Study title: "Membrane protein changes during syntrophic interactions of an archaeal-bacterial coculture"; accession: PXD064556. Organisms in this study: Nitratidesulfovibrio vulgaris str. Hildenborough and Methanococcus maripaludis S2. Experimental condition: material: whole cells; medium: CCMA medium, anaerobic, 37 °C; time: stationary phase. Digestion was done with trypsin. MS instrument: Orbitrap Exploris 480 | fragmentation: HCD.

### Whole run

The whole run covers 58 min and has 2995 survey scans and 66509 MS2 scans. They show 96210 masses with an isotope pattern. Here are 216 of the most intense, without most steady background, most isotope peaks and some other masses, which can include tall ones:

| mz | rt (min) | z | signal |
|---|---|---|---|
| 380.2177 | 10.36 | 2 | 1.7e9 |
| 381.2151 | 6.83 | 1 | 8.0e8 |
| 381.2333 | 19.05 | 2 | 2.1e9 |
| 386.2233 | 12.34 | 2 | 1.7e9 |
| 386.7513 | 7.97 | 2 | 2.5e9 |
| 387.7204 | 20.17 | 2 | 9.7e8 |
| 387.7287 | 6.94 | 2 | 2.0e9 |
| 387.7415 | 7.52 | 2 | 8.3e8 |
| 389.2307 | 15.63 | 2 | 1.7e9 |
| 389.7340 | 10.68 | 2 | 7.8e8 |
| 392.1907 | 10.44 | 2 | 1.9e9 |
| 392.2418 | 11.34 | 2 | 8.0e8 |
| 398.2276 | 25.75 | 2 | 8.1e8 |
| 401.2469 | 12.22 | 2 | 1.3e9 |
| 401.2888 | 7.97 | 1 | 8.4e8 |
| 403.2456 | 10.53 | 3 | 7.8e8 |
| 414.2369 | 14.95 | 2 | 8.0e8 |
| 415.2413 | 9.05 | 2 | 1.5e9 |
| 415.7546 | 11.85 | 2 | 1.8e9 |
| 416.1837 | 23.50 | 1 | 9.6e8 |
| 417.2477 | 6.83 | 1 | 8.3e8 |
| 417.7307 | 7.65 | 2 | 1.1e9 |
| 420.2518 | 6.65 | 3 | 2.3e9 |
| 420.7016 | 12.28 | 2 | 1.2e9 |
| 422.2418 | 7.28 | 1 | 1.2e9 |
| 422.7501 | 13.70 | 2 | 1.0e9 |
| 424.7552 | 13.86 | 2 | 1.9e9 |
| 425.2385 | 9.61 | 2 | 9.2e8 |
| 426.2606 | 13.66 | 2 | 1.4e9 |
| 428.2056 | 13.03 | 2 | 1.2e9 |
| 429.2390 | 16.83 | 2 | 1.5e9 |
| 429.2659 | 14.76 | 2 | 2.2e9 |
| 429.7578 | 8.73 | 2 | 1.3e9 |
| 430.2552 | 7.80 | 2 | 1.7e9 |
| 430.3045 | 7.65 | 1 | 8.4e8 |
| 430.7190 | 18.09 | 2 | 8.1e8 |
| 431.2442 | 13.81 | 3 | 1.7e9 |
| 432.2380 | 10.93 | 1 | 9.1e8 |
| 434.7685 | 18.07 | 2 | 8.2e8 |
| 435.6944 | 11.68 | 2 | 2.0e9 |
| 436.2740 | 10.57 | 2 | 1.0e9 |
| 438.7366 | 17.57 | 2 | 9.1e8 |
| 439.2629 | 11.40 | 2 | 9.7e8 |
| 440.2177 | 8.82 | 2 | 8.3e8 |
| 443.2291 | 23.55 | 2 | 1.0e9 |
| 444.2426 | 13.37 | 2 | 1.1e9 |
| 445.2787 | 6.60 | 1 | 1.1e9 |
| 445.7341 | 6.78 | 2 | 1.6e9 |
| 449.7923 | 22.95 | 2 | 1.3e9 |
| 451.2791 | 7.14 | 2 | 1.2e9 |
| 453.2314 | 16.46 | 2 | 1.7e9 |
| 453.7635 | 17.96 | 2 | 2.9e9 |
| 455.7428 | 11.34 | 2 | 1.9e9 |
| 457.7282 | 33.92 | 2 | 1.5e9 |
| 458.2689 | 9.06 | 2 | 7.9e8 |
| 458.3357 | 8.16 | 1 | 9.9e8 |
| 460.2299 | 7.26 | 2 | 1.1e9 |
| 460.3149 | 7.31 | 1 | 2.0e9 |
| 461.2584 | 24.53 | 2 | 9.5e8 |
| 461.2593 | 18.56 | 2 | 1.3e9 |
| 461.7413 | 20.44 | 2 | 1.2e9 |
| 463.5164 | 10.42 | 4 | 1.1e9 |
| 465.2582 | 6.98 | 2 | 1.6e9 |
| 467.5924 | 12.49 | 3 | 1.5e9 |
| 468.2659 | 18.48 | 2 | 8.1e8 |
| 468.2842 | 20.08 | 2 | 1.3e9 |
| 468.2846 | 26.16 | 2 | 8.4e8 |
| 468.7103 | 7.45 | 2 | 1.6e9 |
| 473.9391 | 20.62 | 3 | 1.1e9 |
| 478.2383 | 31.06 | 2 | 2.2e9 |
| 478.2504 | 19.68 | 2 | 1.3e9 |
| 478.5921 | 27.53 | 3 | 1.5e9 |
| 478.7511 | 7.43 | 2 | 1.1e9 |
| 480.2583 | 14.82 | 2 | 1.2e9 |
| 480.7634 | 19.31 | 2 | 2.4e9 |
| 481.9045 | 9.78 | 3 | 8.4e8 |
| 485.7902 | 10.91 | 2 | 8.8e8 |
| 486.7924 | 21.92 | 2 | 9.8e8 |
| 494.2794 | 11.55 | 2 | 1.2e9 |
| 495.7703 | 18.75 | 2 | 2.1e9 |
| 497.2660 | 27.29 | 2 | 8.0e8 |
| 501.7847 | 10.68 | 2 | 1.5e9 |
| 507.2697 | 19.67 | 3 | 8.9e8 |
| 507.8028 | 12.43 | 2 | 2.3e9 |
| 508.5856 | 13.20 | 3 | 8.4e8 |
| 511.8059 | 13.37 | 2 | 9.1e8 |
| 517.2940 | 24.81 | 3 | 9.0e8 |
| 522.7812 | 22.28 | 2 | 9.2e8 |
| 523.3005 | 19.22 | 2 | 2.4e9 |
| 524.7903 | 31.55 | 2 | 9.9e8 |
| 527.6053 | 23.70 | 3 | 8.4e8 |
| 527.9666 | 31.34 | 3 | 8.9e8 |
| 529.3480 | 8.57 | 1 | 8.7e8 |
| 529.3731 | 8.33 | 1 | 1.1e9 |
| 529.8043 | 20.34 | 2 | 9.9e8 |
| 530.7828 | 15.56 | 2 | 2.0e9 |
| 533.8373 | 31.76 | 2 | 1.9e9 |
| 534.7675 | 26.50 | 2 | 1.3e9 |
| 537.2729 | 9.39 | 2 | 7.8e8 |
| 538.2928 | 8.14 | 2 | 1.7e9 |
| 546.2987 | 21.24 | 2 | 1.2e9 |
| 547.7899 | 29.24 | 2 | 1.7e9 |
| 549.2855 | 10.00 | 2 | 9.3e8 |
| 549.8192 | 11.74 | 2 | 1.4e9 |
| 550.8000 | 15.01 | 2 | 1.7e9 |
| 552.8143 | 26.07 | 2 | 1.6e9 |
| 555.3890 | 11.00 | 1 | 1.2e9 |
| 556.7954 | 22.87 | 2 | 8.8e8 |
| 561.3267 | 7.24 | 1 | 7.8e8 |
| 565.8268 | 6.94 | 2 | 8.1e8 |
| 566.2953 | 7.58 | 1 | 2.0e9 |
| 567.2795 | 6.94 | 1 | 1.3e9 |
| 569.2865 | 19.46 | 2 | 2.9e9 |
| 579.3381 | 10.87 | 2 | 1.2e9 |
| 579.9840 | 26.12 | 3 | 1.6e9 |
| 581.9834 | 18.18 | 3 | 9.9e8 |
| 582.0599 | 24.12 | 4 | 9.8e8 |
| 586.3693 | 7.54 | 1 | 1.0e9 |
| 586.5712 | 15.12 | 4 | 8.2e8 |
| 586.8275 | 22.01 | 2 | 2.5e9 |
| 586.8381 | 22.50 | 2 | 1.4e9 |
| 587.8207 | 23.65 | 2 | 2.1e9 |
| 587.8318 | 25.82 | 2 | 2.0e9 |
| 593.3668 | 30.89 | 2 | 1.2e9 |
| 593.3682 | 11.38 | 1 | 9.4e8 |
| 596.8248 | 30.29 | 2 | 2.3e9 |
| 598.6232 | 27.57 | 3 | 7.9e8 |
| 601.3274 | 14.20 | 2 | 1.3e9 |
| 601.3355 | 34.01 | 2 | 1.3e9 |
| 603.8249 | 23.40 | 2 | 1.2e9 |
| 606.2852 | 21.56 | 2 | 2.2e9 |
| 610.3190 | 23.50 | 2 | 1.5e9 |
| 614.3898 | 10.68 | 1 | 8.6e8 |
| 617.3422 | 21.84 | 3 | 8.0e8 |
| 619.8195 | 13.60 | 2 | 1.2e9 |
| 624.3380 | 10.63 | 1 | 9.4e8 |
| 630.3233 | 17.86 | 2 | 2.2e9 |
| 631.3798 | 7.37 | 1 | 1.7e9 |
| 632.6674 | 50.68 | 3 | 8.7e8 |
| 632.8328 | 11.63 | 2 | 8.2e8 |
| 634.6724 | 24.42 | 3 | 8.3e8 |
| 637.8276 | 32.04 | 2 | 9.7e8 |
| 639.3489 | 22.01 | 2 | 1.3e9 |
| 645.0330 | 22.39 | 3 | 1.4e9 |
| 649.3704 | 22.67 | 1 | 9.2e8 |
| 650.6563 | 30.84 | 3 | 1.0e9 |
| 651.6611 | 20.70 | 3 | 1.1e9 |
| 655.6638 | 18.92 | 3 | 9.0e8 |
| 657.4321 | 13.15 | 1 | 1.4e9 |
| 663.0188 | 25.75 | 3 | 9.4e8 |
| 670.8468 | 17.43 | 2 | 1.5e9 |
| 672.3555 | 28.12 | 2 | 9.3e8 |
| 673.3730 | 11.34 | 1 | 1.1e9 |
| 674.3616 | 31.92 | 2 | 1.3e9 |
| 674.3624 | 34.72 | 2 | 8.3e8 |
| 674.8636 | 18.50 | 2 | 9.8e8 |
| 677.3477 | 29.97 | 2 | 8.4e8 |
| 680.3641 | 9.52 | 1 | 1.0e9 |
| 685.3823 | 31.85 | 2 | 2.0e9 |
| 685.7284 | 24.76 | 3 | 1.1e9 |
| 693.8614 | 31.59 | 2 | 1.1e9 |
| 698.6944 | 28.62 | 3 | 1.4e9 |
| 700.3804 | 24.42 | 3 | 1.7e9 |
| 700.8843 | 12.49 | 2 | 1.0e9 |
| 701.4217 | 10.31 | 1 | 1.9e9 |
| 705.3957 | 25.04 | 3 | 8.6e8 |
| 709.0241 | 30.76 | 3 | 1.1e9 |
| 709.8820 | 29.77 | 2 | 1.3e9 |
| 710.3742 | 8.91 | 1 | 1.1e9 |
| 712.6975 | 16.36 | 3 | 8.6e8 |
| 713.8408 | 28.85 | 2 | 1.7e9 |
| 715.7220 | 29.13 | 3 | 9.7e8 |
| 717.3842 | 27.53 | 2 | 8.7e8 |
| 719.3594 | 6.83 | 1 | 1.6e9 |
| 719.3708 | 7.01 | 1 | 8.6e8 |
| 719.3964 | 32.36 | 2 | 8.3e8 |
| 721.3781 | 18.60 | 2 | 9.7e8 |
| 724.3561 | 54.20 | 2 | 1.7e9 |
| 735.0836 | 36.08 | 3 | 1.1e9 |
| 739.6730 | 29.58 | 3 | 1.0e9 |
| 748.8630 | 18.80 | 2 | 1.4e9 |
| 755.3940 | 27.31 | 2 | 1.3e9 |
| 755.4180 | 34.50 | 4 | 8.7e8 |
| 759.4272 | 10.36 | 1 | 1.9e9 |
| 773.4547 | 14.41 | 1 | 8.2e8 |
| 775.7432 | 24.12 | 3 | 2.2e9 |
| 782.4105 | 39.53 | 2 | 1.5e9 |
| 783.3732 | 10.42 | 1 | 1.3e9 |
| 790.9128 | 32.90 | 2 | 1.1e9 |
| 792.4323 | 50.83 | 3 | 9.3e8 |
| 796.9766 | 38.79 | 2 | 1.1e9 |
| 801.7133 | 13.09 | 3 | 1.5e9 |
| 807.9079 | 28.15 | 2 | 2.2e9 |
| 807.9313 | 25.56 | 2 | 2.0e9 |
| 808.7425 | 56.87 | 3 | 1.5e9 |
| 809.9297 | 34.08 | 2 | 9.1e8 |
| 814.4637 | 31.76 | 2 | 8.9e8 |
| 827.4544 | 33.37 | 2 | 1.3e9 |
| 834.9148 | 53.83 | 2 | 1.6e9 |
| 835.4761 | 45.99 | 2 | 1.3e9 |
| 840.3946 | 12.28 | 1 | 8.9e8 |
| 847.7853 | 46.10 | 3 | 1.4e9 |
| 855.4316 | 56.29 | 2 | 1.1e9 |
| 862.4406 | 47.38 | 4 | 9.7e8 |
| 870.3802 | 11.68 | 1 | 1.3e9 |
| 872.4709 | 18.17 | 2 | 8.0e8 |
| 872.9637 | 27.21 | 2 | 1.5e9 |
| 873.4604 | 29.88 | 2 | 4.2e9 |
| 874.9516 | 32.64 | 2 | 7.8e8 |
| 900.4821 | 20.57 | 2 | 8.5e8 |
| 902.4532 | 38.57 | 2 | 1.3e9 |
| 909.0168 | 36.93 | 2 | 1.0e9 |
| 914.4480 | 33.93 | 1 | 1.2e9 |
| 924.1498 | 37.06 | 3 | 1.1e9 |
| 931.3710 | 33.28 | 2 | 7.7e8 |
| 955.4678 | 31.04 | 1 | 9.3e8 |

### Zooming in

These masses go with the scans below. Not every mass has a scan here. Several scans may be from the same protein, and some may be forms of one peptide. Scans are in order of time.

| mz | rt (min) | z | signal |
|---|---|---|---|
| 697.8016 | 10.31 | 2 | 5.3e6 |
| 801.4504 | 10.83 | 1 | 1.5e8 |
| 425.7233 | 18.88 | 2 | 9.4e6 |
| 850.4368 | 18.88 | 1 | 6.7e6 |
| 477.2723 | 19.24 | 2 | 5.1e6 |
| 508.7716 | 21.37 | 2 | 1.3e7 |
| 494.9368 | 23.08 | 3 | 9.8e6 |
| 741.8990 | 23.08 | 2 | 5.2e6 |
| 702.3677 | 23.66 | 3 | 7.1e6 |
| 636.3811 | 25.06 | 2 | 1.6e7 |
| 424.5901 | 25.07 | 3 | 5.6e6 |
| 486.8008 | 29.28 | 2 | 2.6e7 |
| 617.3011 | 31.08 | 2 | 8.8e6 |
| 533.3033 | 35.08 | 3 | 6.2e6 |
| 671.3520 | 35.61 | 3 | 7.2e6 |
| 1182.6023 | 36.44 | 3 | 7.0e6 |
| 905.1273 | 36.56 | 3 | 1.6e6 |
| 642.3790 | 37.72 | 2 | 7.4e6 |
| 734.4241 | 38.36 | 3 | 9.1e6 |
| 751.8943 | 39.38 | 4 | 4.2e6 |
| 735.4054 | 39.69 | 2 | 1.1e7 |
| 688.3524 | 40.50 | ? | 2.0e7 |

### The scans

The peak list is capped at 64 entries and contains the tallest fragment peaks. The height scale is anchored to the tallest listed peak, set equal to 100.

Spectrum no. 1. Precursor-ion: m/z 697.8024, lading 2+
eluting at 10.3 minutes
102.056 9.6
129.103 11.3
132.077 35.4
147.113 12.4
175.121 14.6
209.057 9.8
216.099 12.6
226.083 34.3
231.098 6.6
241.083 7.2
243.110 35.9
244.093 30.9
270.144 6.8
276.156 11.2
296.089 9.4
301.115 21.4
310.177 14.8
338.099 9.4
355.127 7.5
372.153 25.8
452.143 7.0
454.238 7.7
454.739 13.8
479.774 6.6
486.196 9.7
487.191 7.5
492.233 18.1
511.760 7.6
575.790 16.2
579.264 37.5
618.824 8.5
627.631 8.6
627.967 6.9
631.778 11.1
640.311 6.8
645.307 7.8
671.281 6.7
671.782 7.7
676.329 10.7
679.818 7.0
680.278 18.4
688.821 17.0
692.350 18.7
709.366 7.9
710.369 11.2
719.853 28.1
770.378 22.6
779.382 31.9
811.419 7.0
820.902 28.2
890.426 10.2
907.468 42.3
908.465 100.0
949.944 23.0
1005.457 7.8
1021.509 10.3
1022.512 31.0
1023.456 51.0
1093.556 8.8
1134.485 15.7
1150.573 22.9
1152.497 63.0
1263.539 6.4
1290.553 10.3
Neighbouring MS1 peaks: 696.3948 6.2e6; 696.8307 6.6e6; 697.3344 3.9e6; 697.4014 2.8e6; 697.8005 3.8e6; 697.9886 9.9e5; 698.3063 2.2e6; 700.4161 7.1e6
Annotation:
| m/z | ion |
|---|---|
| 147.113 | y1 |
| 276.156 | y2 |
| 492.233 | y4 |
| 579.264 | y5 |
| 692.350 | y6 |
| 779.382 | y7 |
| 1023.456 | y9 |
| 1152.497 | y10 |
| 243.110 | b2 |
| 372.153 | b3 |
| 129.103 | y1-18 |
| 1134.485 | y10-18 |
| 1263.539 | y11-17 |
| 631.778 | y11-18^2 |
| 226.083 | b2-17 |
| 355.127 | b3-17 |
| 102.056 | E immonium |
Match: NQEDESLSSEEK (0.99)
Source protein: Glycine--tRNA ligase (glyS, Q6M0Q7, Methanococcus maripaludis)
Probable co-eluting peptide: NEGANPTGSFKDR, charge 2, m/z 696.83; its peaks: y1 175.121, b2 244.093, b3 301.115, b5 486.196, y6 709.366, y8 907.468, y9 1021.509

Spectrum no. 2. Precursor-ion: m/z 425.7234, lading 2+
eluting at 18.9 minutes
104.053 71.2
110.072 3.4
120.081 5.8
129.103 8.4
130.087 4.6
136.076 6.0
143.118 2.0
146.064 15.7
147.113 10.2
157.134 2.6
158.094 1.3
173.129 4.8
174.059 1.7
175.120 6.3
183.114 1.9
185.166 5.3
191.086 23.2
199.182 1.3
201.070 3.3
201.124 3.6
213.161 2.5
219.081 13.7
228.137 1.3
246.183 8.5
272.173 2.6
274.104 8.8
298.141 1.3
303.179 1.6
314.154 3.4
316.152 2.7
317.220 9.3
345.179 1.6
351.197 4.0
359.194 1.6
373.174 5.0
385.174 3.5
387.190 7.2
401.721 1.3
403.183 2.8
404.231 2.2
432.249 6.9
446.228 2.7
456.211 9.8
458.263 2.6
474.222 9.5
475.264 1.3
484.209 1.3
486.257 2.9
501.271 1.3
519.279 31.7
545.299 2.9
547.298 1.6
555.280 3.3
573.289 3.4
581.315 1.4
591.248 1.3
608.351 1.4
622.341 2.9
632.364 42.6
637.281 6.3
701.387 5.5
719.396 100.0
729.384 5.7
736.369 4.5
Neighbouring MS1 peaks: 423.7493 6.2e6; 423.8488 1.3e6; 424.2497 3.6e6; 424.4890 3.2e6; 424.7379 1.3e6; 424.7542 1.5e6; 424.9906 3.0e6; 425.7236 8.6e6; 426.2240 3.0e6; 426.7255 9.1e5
Annotation:
| m/z | ion |
|---|---|
| 147.113 | y1 |
| 246.183 | y2 |
| 317.220 | y3 |
| 432.249 | y4 |
| 519.279 | y5 |
| 632.364 | y6 |
| 719.396 | y7 |
| 219.081 | b2 |
| 129.103 | y1-18 |
| 130.087 | y1-17 |
| 501.271 | y5-18 |
| 701.387 | y7-18 |
| 351.197 | y7-18^2 |
| 201.070 | b2-18 |
| 314.154 | b3-18 |
| 191.086 | a2 |
| 173.129 | internal-SL-28 |
| 183.114 | internal-SL-18 |
| 201.124 | internal-SL |
| 274.104 | internal-SDA |
| 298.141 | internal-LSD-18 |
| 316.152 | internal-LSD |
| 373.174 | internal-SDAV |
| 387.190 | internal-LSDA |
| 403.183 | internal-SLSD |
| 104.053 | M immonium |
Match: MSLSDAVK (0.99)
Source protein: Glycine--tRNA ligase (glyS, Q6M0Q7, Methanococcus maripaludis)

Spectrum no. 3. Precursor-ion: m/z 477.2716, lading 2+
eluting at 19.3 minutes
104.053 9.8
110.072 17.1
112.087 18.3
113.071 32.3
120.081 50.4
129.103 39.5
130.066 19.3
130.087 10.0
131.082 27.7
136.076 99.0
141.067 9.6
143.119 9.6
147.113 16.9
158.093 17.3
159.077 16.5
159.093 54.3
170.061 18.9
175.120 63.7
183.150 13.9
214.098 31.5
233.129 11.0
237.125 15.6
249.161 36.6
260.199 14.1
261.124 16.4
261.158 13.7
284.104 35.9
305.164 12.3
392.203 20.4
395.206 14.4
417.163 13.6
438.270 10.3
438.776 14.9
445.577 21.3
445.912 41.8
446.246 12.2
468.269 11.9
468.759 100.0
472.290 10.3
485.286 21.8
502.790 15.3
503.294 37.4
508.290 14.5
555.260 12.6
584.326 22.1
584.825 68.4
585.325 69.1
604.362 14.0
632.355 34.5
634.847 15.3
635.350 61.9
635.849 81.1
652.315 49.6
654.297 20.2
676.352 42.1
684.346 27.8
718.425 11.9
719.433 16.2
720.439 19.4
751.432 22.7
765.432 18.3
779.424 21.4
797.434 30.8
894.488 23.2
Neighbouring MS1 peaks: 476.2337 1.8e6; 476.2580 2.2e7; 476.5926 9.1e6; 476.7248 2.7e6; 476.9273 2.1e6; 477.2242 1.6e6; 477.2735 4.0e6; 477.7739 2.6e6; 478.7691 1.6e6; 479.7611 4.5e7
Annotation:
| m/z | ion |
|---|---|
| 175.120 | y1 |
| 684.346 | y5 |
| 797.434 | y6 |
| 485.286 | b4 |
| 632.355 | b5 |
| 779.424 | b6 |
| 158.093 | y1-17 |
| 305.164 | y2-17 |
| 604.362 | a5 |
| 751.432 | a6 |
| 468.269 | precursor-18^2 |
| 468.759 | precursor-17^2 |
| 112.087 | R-17 immonium |
| 120.081 | F immonium |
Match: RISQFFR (0.98)
Source protein: Glycine--tRNA ligase (glyS, Q6M0Q7, Methanococcus maripaludis)

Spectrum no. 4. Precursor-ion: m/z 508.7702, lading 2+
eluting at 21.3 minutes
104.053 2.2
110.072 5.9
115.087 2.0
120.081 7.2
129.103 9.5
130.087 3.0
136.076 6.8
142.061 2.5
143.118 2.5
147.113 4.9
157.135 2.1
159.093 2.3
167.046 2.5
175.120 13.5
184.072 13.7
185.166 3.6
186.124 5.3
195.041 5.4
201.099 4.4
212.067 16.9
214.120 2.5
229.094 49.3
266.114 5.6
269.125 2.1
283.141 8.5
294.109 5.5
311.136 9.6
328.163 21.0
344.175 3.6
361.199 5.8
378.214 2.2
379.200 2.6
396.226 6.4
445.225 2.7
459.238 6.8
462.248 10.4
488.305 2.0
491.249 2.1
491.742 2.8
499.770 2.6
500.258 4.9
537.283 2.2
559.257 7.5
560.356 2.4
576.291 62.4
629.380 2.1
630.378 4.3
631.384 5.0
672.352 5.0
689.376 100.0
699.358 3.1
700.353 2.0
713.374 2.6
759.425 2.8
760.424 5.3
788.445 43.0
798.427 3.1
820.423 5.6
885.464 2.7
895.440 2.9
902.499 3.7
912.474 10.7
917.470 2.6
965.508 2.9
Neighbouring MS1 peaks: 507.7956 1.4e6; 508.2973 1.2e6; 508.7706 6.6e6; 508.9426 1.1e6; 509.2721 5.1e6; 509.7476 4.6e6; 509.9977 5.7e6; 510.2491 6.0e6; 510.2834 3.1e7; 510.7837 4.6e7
Annotation:
| m/z | ion |
|---|---|
| 175.120 | y1 |
| 361.199 | y2 |
| 462.248 | y3 |
| 576.291 | y4 |
| 689.376 | y5 |
| 788.445 | y6 |
| 229.094 | b2 |
| 328.163 | b3 |
| 344.175 | y2-17 |
| 445.225 | y3-17 |
| 672.352 | y5-17 |
| 885.464 | y7-17 |
| 212.067 | b2-17 |
| 311.136 | b3-17 |
| 537.283 | b5-18 |
| 201.099 | a2 |
| 500.258 | precursor-17^2 |
| 186.124 | internal-NV-28 |
| 214.120 | internal-NV |
| 159.093 | W immonium |
Match: NNVINTWR (0.99)
Source protein: Glycine--tRNA ligase (glyS, Q6M0Q7, Methanococcus maripaludis)

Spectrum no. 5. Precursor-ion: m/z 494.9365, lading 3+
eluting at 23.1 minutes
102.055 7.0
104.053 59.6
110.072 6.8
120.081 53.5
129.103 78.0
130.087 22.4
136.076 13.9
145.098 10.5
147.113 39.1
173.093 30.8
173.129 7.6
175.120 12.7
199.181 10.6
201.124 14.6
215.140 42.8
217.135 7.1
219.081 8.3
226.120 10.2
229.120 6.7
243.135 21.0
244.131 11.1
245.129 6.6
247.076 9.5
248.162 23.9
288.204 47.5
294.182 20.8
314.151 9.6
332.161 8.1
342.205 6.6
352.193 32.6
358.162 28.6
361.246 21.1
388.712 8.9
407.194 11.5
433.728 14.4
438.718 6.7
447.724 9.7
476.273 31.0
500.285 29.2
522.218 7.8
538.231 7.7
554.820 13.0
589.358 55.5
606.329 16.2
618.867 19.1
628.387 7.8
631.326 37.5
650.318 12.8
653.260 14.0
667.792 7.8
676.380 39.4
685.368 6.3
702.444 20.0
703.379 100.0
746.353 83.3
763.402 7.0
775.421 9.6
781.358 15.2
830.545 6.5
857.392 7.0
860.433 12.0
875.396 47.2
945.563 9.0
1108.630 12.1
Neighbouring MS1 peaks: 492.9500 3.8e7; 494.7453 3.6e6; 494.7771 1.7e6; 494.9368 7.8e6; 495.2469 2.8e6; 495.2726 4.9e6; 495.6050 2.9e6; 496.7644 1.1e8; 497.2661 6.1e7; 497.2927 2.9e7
Annotation:
| m/z | ion |
|---|---|
| 147.113 | y1 |
| 248.162 | y2 |
| 361.246 | y3 |
| 476.273 | y4 |
| 589.358 | y5 |
| 702.444 | y6 |
| 830.545 | y7 |
| 945.563 | y8 |
| 1108.630 | y9 |
| 554.820 | y9^2 |
| 618.867 | y10^2 |
| 676.380 | y11^2 |
| 247.076 | b2 |
| 538.231 | b4 |
| 653.260 | b5 |
| 781.358 | b6 |
| 447.724 | b7^2 |
| 129.103 | y1-18 |
| 130.087 | y1-17 |
| 438.718 | b7-18^2 |
| 219.081 | a2 |
| 342.205 | internal-IID |
| 407.194 | internal-DKY |
| 522.218 | internal-DKYD |
| 104.053 | M immonium |
| 136.076 | Y immonium |
Match: MDKYDKIIDLTK (0.99)
Source protein: Glycine--tRNA ligase (glyS, Q6M0Q7, Methanococcus maripaludis)

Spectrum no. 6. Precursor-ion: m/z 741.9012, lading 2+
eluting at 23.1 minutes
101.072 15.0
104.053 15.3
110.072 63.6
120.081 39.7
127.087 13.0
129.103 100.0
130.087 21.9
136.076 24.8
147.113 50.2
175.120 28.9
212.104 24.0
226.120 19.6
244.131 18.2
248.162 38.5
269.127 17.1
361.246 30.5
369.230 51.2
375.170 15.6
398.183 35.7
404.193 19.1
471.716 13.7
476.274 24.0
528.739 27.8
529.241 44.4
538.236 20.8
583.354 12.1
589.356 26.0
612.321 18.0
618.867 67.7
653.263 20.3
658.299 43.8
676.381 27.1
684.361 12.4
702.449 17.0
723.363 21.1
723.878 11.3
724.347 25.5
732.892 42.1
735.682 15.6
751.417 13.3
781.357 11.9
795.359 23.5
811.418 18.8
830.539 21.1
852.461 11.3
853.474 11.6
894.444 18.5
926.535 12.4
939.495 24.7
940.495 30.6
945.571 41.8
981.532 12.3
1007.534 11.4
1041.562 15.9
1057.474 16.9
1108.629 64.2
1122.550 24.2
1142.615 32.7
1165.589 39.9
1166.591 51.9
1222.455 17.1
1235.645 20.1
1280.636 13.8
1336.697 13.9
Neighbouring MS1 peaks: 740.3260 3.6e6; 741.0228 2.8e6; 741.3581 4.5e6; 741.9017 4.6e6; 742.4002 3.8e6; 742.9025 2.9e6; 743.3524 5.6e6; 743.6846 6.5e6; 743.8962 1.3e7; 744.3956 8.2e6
The same neutral mass as scan 5, at another charge and at about the same time. Shared peaks include scan 5's y4, y5, y6, y7, y8, y9, y10^2 and y11^2.
Annotation:
| m/z | ion |
|---|---|
| 147.113 | y1 |
| 248.162 | y2 |
| 361.246 | y3 |
| 476.274 | y4 |
| 589.356 | y5 |
| 702.449 | y6 |
| 830.539 | y7 |
| 945.571 | y8 |
| 1108.629 | y9 |
| 618.867 | y10^2 |
| 676.381 | y11^2 |
| 375.170 | b3 |
| 538.236 | b4 |
| 653.263 | b5 |
| 781.357 | b6 |
| 894.444 | b7 |
| 1007.534 | b8 |
| 1122.550 | b9 |
| 1235.645 | b10 |
| 1336.697 | b11 |
| 129.103 | y1-18 |
| 130.087 | y1-17 |
| 732.892 | precursor-18^2 |
| 104.053 | M immonium |
| 136.076 | Y immonium |
Match: MDKYDKIIDLTK (0.99)
Source protein: Glycine--tRNA ligase (glyS, Q6M0Q7, Methanococcus maripaludis)
Probable co-eluting peptide: RPDGTMHFNPESTYTLQAR, charge 3, m/z 741.02; its peaks: y1 175.120, b6 658.299, y6 751.417, b7 795.359, y7 852.461, y8 939.495, y10 1165.589

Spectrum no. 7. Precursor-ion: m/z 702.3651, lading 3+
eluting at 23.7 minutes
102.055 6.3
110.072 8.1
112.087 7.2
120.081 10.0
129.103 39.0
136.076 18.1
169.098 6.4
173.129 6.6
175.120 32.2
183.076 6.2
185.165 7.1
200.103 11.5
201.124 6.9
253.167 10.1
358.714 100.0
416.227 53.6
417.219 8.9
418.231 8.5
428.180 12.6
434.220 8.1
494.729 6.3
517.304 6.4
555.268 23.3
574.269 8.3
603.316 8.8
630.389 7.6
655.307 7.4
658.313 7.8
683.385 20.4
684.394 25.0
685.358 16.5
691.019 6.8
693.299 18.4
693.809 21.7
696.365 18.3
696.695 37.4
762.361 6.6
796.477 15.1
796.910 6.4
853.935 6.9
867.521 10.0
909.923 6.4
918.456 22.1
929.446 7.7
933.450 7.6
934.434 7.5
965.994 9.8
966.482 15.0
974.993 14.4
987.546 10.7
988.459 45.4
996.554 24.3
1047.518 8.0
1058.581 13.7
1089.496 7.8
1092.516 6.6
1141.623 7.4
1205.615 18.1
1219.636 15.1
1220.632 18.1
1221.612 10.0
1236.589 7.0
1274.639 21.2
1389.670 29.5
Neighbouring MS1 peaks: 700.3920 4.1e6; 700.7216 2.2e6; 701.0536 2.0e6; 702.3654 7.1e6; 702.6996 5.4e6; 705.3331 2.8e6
Annotation:
| m/z | ion |
|---|---|
| 175.120 | y1 |
| 358.714 | y7^2 |
| 416.227 | y8^2 |
| 555.268 | y10^2 |
| 655.307 | y12^2 |
| 796.910 | y15^2 |
| 853.935 | y16^2 |
| 918.456 | y17^2 |
| 683.385 | b6 |
| 796.477 | b7 |
| 867.521 | b8 |
| 996.554 | b9 |
| 1274.639 | b11 |
| 1389.670 | b12 |
| 965.994 | b18^2 |
| 929.446 | y9-17 |
| 1092.516 | y10-17 |
| 909.923 | y17-17^2 |
| 253.167 | b2-17 |
| 1141.623 | b10-18 |
| 696.365 | precursor-18^3 |
| 696.695 | precursor-17^3 |
| 102.055 | E immonium |
| 112.087 | R-17 immonium |
| 136.076 | Y immonium |
Match: LRENGLIAEYDDSGAIGRR (0.99)
Source protein: Glycine--tRNA ligase (glyS, Q6M0Q7, Methanococcus maripaludis)

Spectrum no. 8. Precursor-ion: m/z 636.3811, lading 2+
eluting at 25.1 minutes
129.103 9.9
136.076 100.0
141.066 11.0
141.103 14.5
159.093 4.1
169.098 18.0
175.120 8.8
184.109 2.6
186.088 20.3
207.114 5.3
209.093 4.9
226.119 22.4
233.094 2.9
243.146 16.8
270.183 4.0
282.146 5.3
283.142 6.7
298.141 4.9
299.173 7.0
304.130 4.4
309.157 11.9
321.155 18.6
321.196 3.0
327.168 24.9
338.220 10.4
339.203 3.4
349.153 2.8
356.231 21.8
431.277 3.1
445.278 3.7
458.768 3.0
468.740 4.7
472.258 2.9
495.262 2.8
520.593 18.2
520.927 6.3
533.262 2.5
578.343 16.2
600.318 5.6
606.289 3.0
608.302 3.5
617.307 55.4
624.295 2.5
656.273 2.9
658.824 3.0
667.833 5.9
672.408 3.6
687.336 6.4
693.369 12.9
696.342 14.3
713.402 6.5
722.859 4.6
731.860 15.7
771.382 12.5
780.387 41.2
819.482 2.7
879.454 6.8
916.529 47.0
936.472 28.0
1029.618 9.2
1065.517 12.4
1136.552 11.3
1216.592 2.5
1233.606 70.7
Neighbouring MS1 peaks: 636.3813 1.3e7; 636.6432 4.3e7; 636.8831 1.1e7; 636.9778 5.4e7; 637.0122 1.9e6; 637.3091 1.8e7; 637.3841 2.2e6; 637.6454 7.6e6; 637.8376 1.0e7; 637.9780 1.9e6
Annotation:
| m/z | ion |
|---|---|
| 445.278 | y4 |
| 672.408 | y7 |
| 819.482 | y8 |
| 916.529 | y9 |
| 458.768 | y9^2 |
| 1029.618 | y10 |
| 243.146 | b2 |
| 356.231 | b3 |
| 129.103 | y1-18 |
| 226.119 | b2-17 |
| 338.220 | b3-18 |
| 339.203 | b3-17 |
Match: NKLPFGAVQIGK (0.90)
Source protein: Glycine--tRNA ligase (glyS, Q6M0Q7, Methanococcus maripaludis)
Probable co-eluting peptide: GGAYPAGTPAEGWDFQKR, charge 3, m/z 636.64; its peaks: y1 175.120, b3 186.088, b4 349.153, y3 431.277, y4 578.343, y5 693.369, y6 879.454, y7 936.472, y8 1065.517, y9 1136.552, y10 1233.606

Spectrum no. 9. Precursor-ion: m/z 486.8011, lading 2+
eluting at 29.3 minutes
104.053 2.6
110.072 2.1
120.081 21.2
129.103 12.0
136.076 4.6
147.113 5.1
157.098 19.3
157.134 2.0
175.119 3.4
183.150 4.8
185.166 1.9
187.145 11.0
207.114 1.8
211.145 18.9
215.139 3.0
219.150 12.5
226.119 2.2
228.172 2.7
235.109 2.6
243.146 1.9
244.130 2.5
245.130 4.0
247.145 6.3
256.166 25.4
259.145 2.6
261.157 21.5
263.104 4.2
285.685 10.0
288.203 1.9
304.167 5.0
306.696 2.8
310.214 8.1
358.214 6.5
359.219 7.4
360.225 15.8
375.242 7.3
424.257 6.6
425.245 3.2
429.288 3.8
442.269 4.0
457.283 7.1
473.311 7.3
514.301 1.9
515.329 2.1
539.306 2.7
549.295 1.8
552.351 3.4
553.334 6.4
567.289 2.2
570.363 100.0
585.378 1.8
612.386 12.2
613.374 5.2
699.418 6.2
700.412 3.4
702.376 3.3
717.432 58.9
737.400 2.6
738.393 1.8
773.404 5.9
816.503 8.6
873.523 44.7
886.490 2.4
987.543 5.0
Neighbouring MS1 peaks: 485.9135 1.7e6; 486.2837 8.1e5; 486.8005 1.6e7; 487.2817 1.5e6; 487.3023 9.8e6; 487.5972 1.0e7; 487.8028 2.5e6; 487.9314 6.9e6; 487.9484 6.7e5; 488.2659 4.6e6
Annotation:
| m/z | ion |
|---|---|
| 147.113 | y1 |
| 261.157 | y2 |
| 360.225 | y3 |
| 473.311 | y4 |
| 570.363 | y5 |
| 285.685 | y5^2 |
| 717.432 | y6 |
| 359.219 | y6^2 |
| 816.503 | y7 |
| 873.523 | y8 |
| 157.098 | b2 |
| 256.166 | b3 |
| 613.374 | b6 |
| 243.146 | y2-18 |
| 244.130 | y2-17 |
| 553.334 | y5-17 |
| 700.412 | y6-17 |
| 129.103 | a2 |
| 228.172 | a3 |
| 585.378 | a6 |
| 183.150 | internal-PL-28 |
| 211.145 | internal-PL |
| 219.150 | internal-VF-28 |
| 245.130 | internal-FP |
| 247.145 | internal-VF |
| 304.167 | internal-GVF |
| 310.214 | internal-PLV |
| 358.214 | internal-FPL |
| 424.257 | internal-PLVN |
| 457.283 | internal-VFPL |
| 120.081 | F immonium |
Match: VGVFPLVNK (0.99)
Source protein: Glycine--tRNA ligase (glyS, Q6M0Q7, Methanococcus maripaludis)
Probable co-eluting peptide: TLMQTLAYVQHR, charge 3, m/z 487.60; its peaks: y1 175.119, b2 215.139, y4 539.306, y5 702.376, y6 773.404, y7 886.490, y8 987.543

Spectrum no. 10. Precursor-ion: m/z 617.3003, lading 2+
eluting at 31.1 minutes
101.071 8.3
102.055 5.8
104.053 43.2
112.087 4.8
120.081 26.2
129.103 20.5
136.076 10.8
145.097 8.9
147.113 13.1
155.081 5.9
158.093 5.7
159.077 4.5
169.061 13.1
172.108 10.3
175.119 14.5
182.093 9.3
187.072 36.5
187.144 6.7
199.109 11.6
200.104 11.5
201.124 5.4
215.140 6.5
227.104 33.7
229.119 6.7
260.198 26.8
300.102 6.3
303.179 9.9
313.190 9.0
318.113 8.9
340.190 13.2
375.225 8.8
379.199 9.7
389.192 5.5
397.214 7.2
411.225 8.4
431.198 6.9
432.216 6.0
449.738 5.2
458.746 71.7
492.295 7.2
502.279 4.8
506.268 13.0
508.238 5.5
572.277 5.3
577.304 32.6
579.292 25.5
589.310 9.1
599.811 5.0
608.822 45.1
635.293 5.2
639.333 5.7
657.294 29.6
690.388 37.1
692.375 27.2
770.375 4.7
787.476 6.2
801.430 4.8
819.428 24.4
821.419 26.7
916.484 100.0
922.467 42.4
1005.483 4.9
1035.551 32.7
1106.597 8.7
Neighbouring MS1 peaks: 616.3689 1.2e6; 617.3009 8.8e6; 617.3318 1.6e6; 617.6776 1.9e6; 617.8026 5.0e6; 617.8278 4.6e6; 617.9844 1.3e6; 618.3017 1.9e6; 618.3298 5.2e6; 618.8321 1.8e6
Annotation:
| m/z | ion |
|---|---|
| 147.113 | y1 |
| 260.198 | y2 |
| 375.225 | y3 |
| 506.268 | y4 |
| 577.304 | y5 |
| 690.388 | y6 |
| 819.428 | y7 |
| 916.484 | y8 |
| 458.746 | y8^2 |
| 187.072 | b2 |
| 318.113 | b3 |
| 657.294 | b6 |
| 129.103 | y1-18 |
| 449.738 | y8-18^2 |
| 169.061 | b2-18 |
| 300.102 | b3-18 |
| 102.055 | a1 |
| 159.077 | a2 |
| 199.109 | internal-PE-28 |
| 201.124 | internal-DL-28 |
| 227.104 | internal-PE |
| 229.119 | internal-DL |
| 340.190 | internal-PEI |
| 411.225 | internal-PEIA |
| 431.198 | internal-IAMD |
| 104.053 | M immonium |
Match: EGMPEIAMDLK (0.99)
Source protein: Glycine--tRNA ligase (glyS, Q6M0Q7, Methanococcus maripaludis)
Probable co-eluting peptide: QALTELFEQR, charge 2, m/z 617.83; its peaks: y1 175.119, b2 200.104, y2 303.179, b3 313.190, y4 579.292, y5 692.375, y6 821.419, y7 922.467, y8 1035.551

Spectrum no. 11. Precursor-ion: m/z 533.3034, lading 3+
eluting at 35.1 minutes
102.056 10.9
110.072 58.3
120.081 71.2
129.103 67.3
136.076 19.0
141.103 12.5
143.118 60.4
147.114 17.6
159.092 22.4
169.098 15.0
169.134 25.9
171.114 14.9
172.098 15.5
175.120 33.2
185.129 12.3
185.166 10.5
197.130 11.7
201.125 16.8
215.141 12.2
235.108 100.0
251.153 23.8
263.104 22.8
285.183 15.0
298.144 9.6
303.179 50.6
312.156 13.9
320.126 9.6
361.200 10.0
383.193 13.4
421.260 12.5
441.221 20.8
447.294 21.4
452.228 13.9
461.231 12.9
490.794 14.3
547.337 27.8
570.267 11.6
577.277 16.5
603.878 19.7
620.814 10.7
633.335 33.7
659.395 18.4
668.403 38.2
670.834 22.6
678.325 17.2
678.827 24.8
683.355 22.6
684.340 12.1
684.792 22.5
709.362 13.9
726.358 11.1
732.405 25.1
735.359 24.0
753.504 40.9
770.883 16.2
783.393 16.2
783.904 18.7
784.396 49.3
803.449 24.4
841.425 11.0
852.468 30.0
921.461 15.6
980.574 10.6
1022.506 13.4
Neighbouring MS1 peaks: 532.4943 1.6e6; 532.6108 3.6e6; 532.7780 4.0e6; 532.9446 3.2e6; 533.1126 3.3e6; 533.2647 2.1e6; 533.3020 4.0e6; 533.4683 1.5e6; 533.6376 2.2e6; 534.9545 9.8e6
Annotation:
| m/z | ion |
|---|---|
| 147.114 | y1 |
| 447.294 | y4 |
| 980.574 | y8 |
| 490.794 | y8^2 |
| 547.337 | y9^2 |
| 603.878 | y10^2 |
| 668.403 | y11^2 |
| 263.104 | b2 |
| 129.103 | y1-18 |
| 659.395 | y11-18^2 |
| 235.108 | a2 |
| 102.056 | E immonium |
| 120.081 | F immonium |
| 136.076 | Y immonium |
Match: DFEILKEYLTAKK (0.99)
Source protein: Glycine--tRNA ligase (glyS, Q6M0Q7, Methanococcus maripaludis)

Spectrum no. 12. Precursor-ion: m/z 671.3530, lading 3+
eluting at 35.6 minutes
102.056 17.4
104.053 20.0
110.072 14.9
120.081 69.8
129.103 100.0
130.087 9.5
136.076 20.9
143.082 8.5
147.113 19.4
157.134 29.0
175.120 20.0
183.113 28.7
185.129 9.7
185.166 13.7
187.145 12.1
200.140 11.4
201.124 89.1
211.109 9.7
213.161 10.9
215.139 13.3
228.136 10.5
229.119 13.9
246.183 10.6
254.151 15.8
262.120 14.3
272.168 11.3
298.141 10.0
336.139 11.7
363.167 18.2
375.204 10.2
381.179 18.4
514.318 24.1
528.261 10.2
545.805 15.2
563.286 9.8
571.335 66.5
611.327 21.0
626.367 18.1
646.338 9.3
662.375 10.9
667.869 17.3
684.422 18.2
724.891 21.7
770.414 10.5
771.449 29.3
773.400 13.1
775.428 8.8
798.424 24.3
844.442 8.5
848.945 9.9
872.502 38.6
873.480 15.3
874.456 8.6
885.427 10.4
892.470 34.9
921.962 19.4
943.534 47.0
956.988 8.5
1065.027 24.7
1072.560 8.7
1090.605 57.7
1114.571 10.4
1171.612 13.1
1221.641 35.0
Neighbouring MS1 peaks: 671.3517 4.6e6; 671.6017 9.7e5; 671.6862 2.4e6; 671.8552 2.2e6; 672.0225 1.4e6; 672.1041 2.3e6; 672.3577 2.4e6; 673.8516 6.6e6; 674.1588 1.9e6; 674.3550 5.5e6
Annotation:
| m/z | ion |
|---|---|
| 175.120 | y1 |
| 514.318 | y5 |
| 571.335 | y6 |
| 684.422 | y7 |
| 771.449 | y8 |
| 872.502 | y9 |
| 943.534 | y10 |
| 1090.605 | y11 |
| 545.805 | y11^2 |
| 1221.641 | y12 |
| 611.327 | y12^2 |
| 667.869 | y13^2 |
| 724.891 | y14^2 |
| 798.424 | y15^2 |
| 848.945 | y16^2 |
| 892.470 | y17^2 |
| 229.119 | b2 |
| 211.109 | b2-18 |
| 298.141 | b3-18 |
| 102.056 | a1 |
| 201.124 | a2 |
| 200.140 | internal-NL-28 |
| 228.136 | internal-NL |
| 262.120 | internal-FN |
| 363.167 | internal-TFN |
| 375.204 | internal-FNL |
| 104.053 | M immonium |
| 120.081 | F immonium |
Match: EVSTFNLMFATSIGPGGKR (0.99)
Source protein: Glycine--tRNA ligase (glyS, Q6M0Q7, Methanococcus maripaludis)

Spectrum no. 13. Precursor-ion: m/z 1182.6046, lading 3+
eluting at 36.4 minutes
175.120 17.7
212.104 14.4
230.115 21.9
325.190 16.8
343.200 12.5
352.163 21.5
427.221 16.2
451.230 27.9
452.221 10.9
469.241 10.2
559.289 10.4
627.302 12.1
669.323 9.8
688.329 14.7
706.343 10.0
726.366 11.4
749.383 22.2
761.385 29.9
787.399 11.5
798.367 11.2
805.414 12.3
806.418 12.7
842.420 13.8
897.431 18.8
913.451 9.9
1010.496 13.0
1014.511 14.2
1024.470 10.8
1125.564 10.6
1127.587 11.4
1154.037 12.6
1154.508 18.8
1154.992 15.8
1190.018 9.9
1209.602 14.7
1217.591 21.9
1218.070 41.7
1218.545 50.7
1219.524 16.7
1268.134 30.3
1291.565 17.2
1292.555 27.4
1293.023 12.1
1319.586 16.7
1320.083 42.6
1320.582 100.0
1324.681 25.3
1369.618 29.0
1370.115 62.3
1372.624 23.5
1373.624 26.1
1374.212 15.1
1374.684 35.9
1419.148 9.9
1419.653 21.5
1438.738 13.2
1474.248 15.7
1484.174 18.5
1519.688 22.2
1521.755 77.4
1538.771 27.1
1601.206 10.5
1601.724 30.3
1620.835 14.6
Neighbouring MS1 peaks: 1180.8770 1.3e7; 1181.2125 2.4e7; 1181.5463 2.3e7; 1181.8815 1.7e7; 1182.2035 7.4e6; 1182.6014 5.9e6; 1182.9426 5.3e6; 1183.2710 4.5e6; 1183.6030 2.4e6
Annotation: -
Match: no peptide assigned

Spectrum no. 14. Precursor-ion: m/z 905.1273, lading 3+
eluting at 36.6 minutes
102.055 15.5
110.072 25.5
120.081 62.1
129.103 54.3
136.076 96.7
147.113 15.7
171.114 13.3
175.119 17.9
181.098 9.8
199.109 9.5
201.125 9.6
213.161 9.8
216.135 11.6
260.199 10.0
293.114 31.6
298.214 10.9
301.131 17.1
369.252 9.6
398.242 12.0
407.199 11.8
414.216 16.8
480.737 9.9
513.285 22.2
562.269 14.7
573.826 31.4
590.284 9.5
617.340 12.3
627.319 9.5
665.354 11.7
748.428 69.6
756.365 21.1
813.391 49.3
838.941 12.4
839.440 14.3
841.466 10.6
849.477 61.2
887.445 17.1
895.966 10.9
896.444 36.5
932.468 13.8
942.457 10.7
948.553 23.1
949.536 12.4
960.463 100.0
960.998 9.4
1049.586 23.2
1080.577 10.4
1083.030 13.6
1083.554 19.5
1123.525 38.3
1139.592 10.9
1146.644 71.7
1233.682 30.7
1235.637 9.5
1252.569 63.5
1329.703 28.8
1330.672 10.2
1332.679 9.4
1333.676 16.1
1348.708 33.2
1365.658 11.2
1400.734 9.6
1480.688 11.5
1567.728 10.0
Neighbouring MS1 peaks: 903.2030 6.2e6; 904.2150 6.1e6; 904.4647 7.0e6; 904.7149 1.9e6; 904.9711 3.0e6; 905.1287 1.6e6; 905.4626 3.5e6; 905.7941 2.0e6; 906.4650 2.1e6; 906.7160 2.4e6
Annotation:
| m/z | ion |
|---|---|
| 147.113 | y1 |
| 260.199 | y2 |
| 748.428 | y6 |
| 849.477 | y7 |
| 948.553 | y8 |
| 1049.586 | y9 |
| 1146.644 | y10 |
| 573.826 | y10^2 |
| 1233.682 | y11 |
| 617.340 | y11^2 |
| 1348.708 | y12 |
| 301.131 | b2 |
| 414.216 | b3 |
| 513.285 | b4 |
| 627.319 | b5 |
| 756.365 | b6 |
| 813.391 | b7 |
| 407.199 | b7^2 |
| 960.463 | b8 |
| 480.737 | b8^2 |
| 1123.525 | b9 |
| 562.269 | b9^2 |
| 1252.569 | b10 |
| 1365.658 | b11 |
| 1480.688 | b12 |
| 1567.728 | b13 |
| 129.103 | y1-18 |
| 942.457 | b8-18 |
| 932.468 | a8 |
| 171.114 | internal-PT-28 |
| 181.098 | internal-PT-18 |
| 199.109 | internal-PT |
| 201.125 | internal-TV |
| 213.161 | internal-IV |
| 293.114 | internal-YE |
| 102.055 | E immonium |
| 110.072 | H immonium |
| 120.081 | F immonium |
| 136.076 | Y immonium |
Match: HYIVNEGFYEIDSPTVTPYEVLK (0.99)
Source protein: Glycine--tRNA ligase (glyS, Q6M0Q7, Methanococcus maripaludis)

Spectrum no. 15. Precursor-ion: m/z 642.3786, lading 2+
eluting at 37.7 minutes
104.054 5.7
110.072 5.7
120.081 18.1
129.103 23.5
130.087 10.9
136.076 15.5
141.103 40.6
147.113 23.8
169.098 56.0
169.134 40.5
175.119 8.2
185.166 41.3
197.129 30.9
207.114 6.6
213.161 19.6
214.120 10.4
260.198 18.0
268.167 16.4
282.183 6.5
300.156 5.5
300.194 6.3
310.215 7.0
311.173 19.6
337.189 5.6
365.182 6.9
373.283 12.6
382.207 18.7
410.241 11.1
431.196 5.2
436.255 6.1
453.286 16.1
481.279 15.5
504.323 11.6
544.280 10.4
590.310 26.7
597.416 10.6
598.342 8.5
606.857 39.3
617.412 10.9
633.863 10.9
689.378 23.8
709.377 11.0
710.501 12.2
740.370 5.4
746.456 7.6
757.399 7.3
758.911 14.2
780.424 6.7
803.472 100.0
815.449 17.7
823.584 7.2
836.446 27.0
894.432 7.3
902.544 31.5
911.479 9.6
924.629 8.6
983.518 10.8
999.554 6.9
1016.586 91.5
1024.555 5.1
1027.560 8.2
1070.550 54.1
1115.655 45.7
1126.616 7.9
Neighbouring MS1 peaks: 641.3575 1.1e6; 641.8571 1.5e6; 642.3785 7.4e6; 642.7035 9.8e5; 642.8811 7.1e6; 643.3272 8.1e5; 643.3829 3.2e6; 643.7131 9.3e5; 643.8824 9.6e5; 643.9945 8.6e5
Annotation:
| m/z | ion |
|---|---|
| 147.113 | y1 |
| 260.198 | y2 |
| 373.283 | y3 |
| 504.323 | y4 |
| 617.412 | y5 |
| 746.456 | y6 |
| 803.472 | y7 |
| 902.544 | y8 |
| 1016.586 | y9 |
| 1115.655 | y10 |
| 606.857 | y11^2 |
| 169.098 | b2 |
| 268.167 | b3 |
| 382.207 | b4 |
| 481.279 | b5 |
| 780.424 | b8 |
| 1024.555 | b10 |
| 129.103 | y1-18 |
| 130.087 | y1-17 |
| 999.554 | y9-17 |
| 598.342 | y11-17^2 |
| 365.182 | b4-17 |
| 141.103 | a2 |
| 453.286 | a5 |
| 633.863 | precursor-17^2 |
| 169.134 | internal-PV-28 |
| 197.129 | internal-PV |
| 214.120 | internal-VN |
| 300.156 | internal-GEL |
| 311.173 | internal-PVN |
| 410.241 | internal-PVNV |
| 431.196 | internal-GELM |
| 104.054 | M immonium |
Match: APVNVGELMLLK (0.99)
Source protein: Thioesterase family protein (DVU_0159, Q72FQ4, Nitratidesulfovibrio vulgaris)
Probable co-eluting peptide: LVSFFVGQVMR, charge 2, m/z 641.86; its peaks: y1 175.119, b2 213.161, b3 300.194, y5 590.310, y6 689.378, y7 836.446, y8 983.518, y9 1070.550

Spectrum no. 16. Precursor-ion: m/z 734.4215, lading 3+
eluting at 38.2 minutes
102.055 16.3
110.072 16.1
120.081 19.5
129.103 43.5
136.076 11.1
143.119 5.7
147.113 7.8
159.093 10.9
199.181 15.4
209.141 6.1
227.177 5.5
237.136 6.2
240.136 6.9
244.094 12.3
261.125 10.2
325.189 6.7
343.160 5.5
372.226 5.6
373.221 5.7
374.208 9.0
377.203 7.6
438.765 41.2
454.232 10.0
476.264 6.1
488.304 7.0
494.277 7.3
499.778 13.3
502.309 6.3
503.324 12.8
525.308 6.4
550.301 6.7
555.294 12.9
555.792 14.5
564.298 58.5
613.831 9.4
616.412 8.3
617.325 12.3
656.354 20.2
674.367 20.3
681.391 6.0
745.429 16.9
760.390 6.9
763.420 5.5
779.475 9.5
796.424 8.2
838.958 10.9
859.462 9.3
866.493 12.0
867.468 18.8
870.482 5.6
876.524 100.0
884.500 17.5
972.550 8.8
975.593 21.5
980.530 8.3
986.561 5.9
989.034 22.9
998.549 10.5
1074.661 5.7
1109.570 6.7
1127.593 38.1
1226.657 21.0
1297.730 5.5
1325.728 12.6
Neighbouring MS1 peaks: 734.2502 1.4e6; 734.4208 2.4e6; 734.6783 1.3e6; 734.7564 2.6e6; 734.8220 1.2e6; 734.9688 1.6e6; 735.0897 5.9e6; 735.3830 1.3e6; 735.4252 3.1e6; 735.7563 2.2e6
Annotation:
| m/z | ion |
|---|---|
| 503.324 | y4 |
| 616.412 | y5 |
| 779.475 | y6 |
| 876.524 | y7 |
| 438.765 | y7^2 |
| 975.593 | y8 |
| 488.304 | y8^2 |
| 1074.661 | y9 |
| 674.367 | b5 |
| 884.500 | b7 |
| 998.549 | b8 |
| 499.778 | b8^2 |
| 1127.593 | b9 |
| 564.298 | b9^2 |
| 1226.657 | b10 |
| 613.831 | b10^2 |
| 1325.728 | b11 |
| 656.354 | b5-18 |
| 377.203 | b6-18^2 |
| 866.493 | b7-18 |
| 867.468 | b7-17 |
| 980.530 | b8-18 |
| 1109.570 | b9-18 |
| 555.294 | b9-18^2 |
| 555.792 | b9-17^2 |
| 102.055 | a1 |
| 1297.730 | a11 |
| 244.094 | internal-NE |
| 261.125 | internal-PY |
| 325.189 | internal-PIN |
| 372.226 | internal-KDK |
| 374.208 | internal-PYI |
| 454.232 | internal-PINE |
| 502.309 | internal-PYIK |
| 745.429 | internal-PYIKDK |
| 120.081 | F immonium |
| 136.076 | Y immonium |
Match: EQFRIPINEVVPYIKDKL (0.99)
Source protein: Glycine--tRNA ligase (glyS, Q6M0Q7, Methanococcus maripaludis)

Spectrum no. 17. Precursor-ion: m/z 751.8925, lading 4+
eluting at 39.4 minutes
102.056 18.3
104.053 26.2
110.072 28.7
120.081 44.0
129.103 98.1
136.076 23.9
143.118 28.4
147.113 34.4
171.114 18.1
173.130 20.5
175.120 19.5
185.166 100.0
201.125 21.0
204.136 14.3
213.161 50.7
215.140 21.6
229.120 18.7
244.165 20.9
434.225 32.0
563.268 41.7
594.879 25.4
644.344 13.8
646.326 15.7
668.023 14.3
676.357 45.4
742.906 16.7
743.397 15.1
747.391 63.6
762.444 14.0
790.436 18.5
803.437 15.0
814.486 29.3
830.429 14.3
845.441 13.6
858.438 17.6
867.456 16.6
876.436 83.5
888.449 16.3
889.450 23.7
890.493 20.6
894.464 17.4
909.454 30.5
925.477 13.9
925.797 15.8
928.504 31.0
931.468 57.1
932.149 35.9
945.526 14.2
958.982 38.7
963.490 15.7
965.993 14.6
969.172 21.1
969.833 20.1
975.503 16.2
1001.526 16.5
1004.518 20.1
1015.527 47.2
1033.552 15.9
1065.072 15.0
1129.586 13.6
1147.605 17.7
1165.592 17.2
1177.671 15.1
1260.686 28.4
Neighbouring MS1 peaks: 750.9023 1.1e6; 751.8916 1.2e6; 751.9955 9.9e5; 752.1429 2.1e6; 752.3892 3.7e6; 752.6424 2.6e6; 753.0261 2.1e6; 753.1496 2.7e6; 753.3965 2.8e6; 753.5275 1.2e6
Annotation:
| m/z | ion |
|---|---|
| 147.113 | y1 |
| 204.136 | y2 |
| 434.225 | y4 |
| 563.268 | y5 |
| 676.357 | y6 |
| 747.391 | y7 |
| 876.436 | y8 |
| 975.503 | y9 |
| 867.456 | y15^2 |
| 845.441 | y22^3 |
| 888.449 | y23^3 |
| 931.468 | y24^3 |
| 969.172 | y25^3 |
| 213.161 | b2 |
| 928.504 | b8 |
| 894.464 | b15^2 |
| 958.982 | b16^2 |
| 1015.527 | b17^2 |
| 1065.072 | b18^2 |
| 1129.586 | b19^2 |
| 129.103 | y1-18 |
| 185.166 | a2 |
| 173.130 | internal-SL-28 |
| 201.125 | internal-SL |
| 229.120 | internal-LD |
| 102.056 | E immonium |
| 104.053 | M immonium |
Match: VLEESLKELDDKKMEELVEALETEGK (0.99)
Source protein: Glycine--tRNA ligase (glyS, Q6M0Q7, Methanococcus maripaludis)

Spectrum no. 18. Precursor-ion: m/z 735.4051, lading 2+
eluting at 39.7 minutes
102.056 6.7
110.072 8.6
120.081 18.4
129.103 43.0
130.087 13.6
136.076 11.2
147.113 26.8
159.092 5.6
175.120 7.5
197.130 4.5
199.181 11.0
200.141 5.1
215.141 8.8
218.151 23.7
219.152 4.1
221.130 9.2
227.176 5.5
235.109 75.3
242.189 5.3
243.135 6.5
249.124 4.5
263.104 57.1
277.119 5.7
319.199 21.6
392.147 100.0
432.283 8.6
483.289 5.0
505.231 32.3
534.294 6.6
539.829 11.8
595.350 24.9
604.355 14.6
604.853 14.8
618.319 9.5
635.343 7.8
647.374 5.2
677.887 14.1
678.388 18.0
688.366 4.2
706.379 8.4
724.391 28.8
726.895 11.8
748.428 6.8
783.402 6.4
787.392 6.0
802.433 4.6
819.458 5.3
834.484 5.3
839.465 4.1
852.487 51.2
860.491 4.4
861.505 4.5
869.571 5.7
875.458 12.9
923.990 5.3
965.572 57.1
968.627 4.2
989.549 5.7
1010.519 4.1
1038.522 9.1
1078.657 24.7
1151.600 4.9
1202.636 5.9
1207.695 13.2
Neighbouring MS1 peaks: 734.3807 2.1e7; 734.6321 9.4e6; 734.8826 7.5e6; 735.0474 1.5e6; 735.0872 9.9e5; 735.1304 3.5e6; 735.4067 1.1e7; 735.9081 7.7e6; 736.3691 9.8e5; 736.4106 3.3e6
Relative to scan 11, the neutral mass is about 128.09 Da lighter. Shared peaks include that scan's b2 and y1. Moved by the same mass, divided by the ion's charge: scan 11's y4 to 319.199 (y3 here), y8 to 852.487 (y7 here), y9^2 to 483.289 (y8^2 here), y10^2 to 539.829 (y9^2 here), y11^2 to 604.355 (y10^2 here).
Annotation:
| m/z | ion |
|---|---|
| 147.113 | y1 |
| 218.151 | y2 |
| 319.199 | y3 |
| 432.283 | y4 |
| 595.350 | y5 |
| 724.391 | y6 |
| 852.487 | y7 |
| 965.572 | y8 |
| 483.289 | y8^2 |
| 1078.657 | y9 |
| 539.829 | y9^2 |
| 1207.695 | y10 |
| 604.355 | y10^2 |
| 677.887 | y11^2 |
| 263.104 | b2 |
| 392.147 | b3 |
| 505.231 | b4 |
| 618.319 | b5 |
| 875.458 | b7 |
| 1038.522 | b8 |
| 1151.600 | b9 |
| 129.103 | y1-18 |
| 130.087 | y1-17 |
| 200.141 | y2-18 |
| 706.379 | y6-18 |
| 834.484 | y7-18 |
| 235.109 | a2 |
| 1010.519 | a8 |
| 726.895 | precursor-17^2 |
| 197.130 | internal-LT-18 |
| 199.181 | internal-IL-28 |
| 215.141 | internal-LT |
| 227.176 | internal-IL |
| 242.189 | internal-LK |
| 243.135 | internal-EI |
| 249.124 | internal-FE-28 |
| 277.119 | internal-FE |
| 534.294 | internal-LKEY |
| 102.056 | E immonium |
| 120.081 | F immonium |
| 136.076 | Y immonium |
| 219.152 | y2 isotope |
| 604.853 | y10^2 isotope |
| 678.388 | y11^2 isotope |
Match: DFEILKEYLTAK (0.99)
Source protein: Glycine--tRNA ligase (glyS, Q6M0Q7, Methanococcus maripaludis)

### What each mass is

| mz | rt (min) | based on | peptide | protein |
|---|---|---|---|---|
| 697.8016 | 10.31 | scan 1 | NQEDESLSSEEK | glyS |
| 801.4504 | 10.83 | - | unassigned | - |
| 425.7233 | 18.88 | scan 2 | MSLSDAVK | glyS |
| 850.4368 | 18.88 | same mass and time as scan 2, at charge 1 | MSLSDAVK | glyS |
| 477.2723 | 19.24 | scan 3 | RISQFFR | glyS |
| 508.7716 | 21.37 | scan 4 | NNVINTWR | glyS |
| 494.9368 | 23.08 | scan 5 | MDKYDKIIDLTK | glyS |
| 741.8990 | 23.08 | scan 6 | MDKYDKIIDLTK | glyS |
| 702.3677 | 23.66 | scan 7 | LRENGLIAEYDDSGAIGRR | glyS |
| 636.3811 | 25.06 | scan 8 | NKLPFGAVQIGK | glyS |
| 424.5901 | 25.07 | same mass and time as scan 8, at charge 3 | NKLPFGAVQIGK | glyS |
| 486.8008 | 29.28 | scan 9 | VGVFPLVNK | glyS |
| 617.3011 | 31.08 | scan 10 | EGMPEIAMDLK | glyS |
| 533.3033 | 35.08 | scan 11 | DFEILKEYLTAKK | glyS |
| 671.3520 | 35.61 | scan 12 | EVSTFNLMFATSIGPGGKR | glyS |
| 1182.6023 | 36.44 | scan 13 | unassigned | - |
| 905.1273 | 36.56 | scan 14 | HYIVNEGFYEIDSPTVTPYEVLK | glyS |
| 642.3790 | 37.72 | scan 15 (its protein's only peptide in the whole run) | APVNVGELMLLK | Thioesterase family protein (Q72FQ4) (rests on one peptide) |
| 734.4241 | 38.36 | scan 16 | EQFRIPINEVVPYIKDKL | glyS |
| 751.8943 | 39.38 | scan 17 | VLEESLKELDDKKMEELVEALETEGK | glyS |
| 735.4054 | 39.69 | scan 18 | DFEILKEYLTAK | glyS |
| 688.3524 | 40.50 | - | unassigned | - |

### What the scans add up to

- Scans 1, 2, 3, 4, 5, 6, 7, 8, 9, 10, 11, 12, 14, 16, 17 and 18: 15 peptides of Glycine--tRNA ligase (glyS, Q6M0Q7, Methanococcus maripaludis). These scans cover residues 1-12, 42-49, 51-73, 137-155, 173-191, 244-255, 259-266, 384-409, 418-430, 483-502, 505-523 and 557-574 of its 574 residues.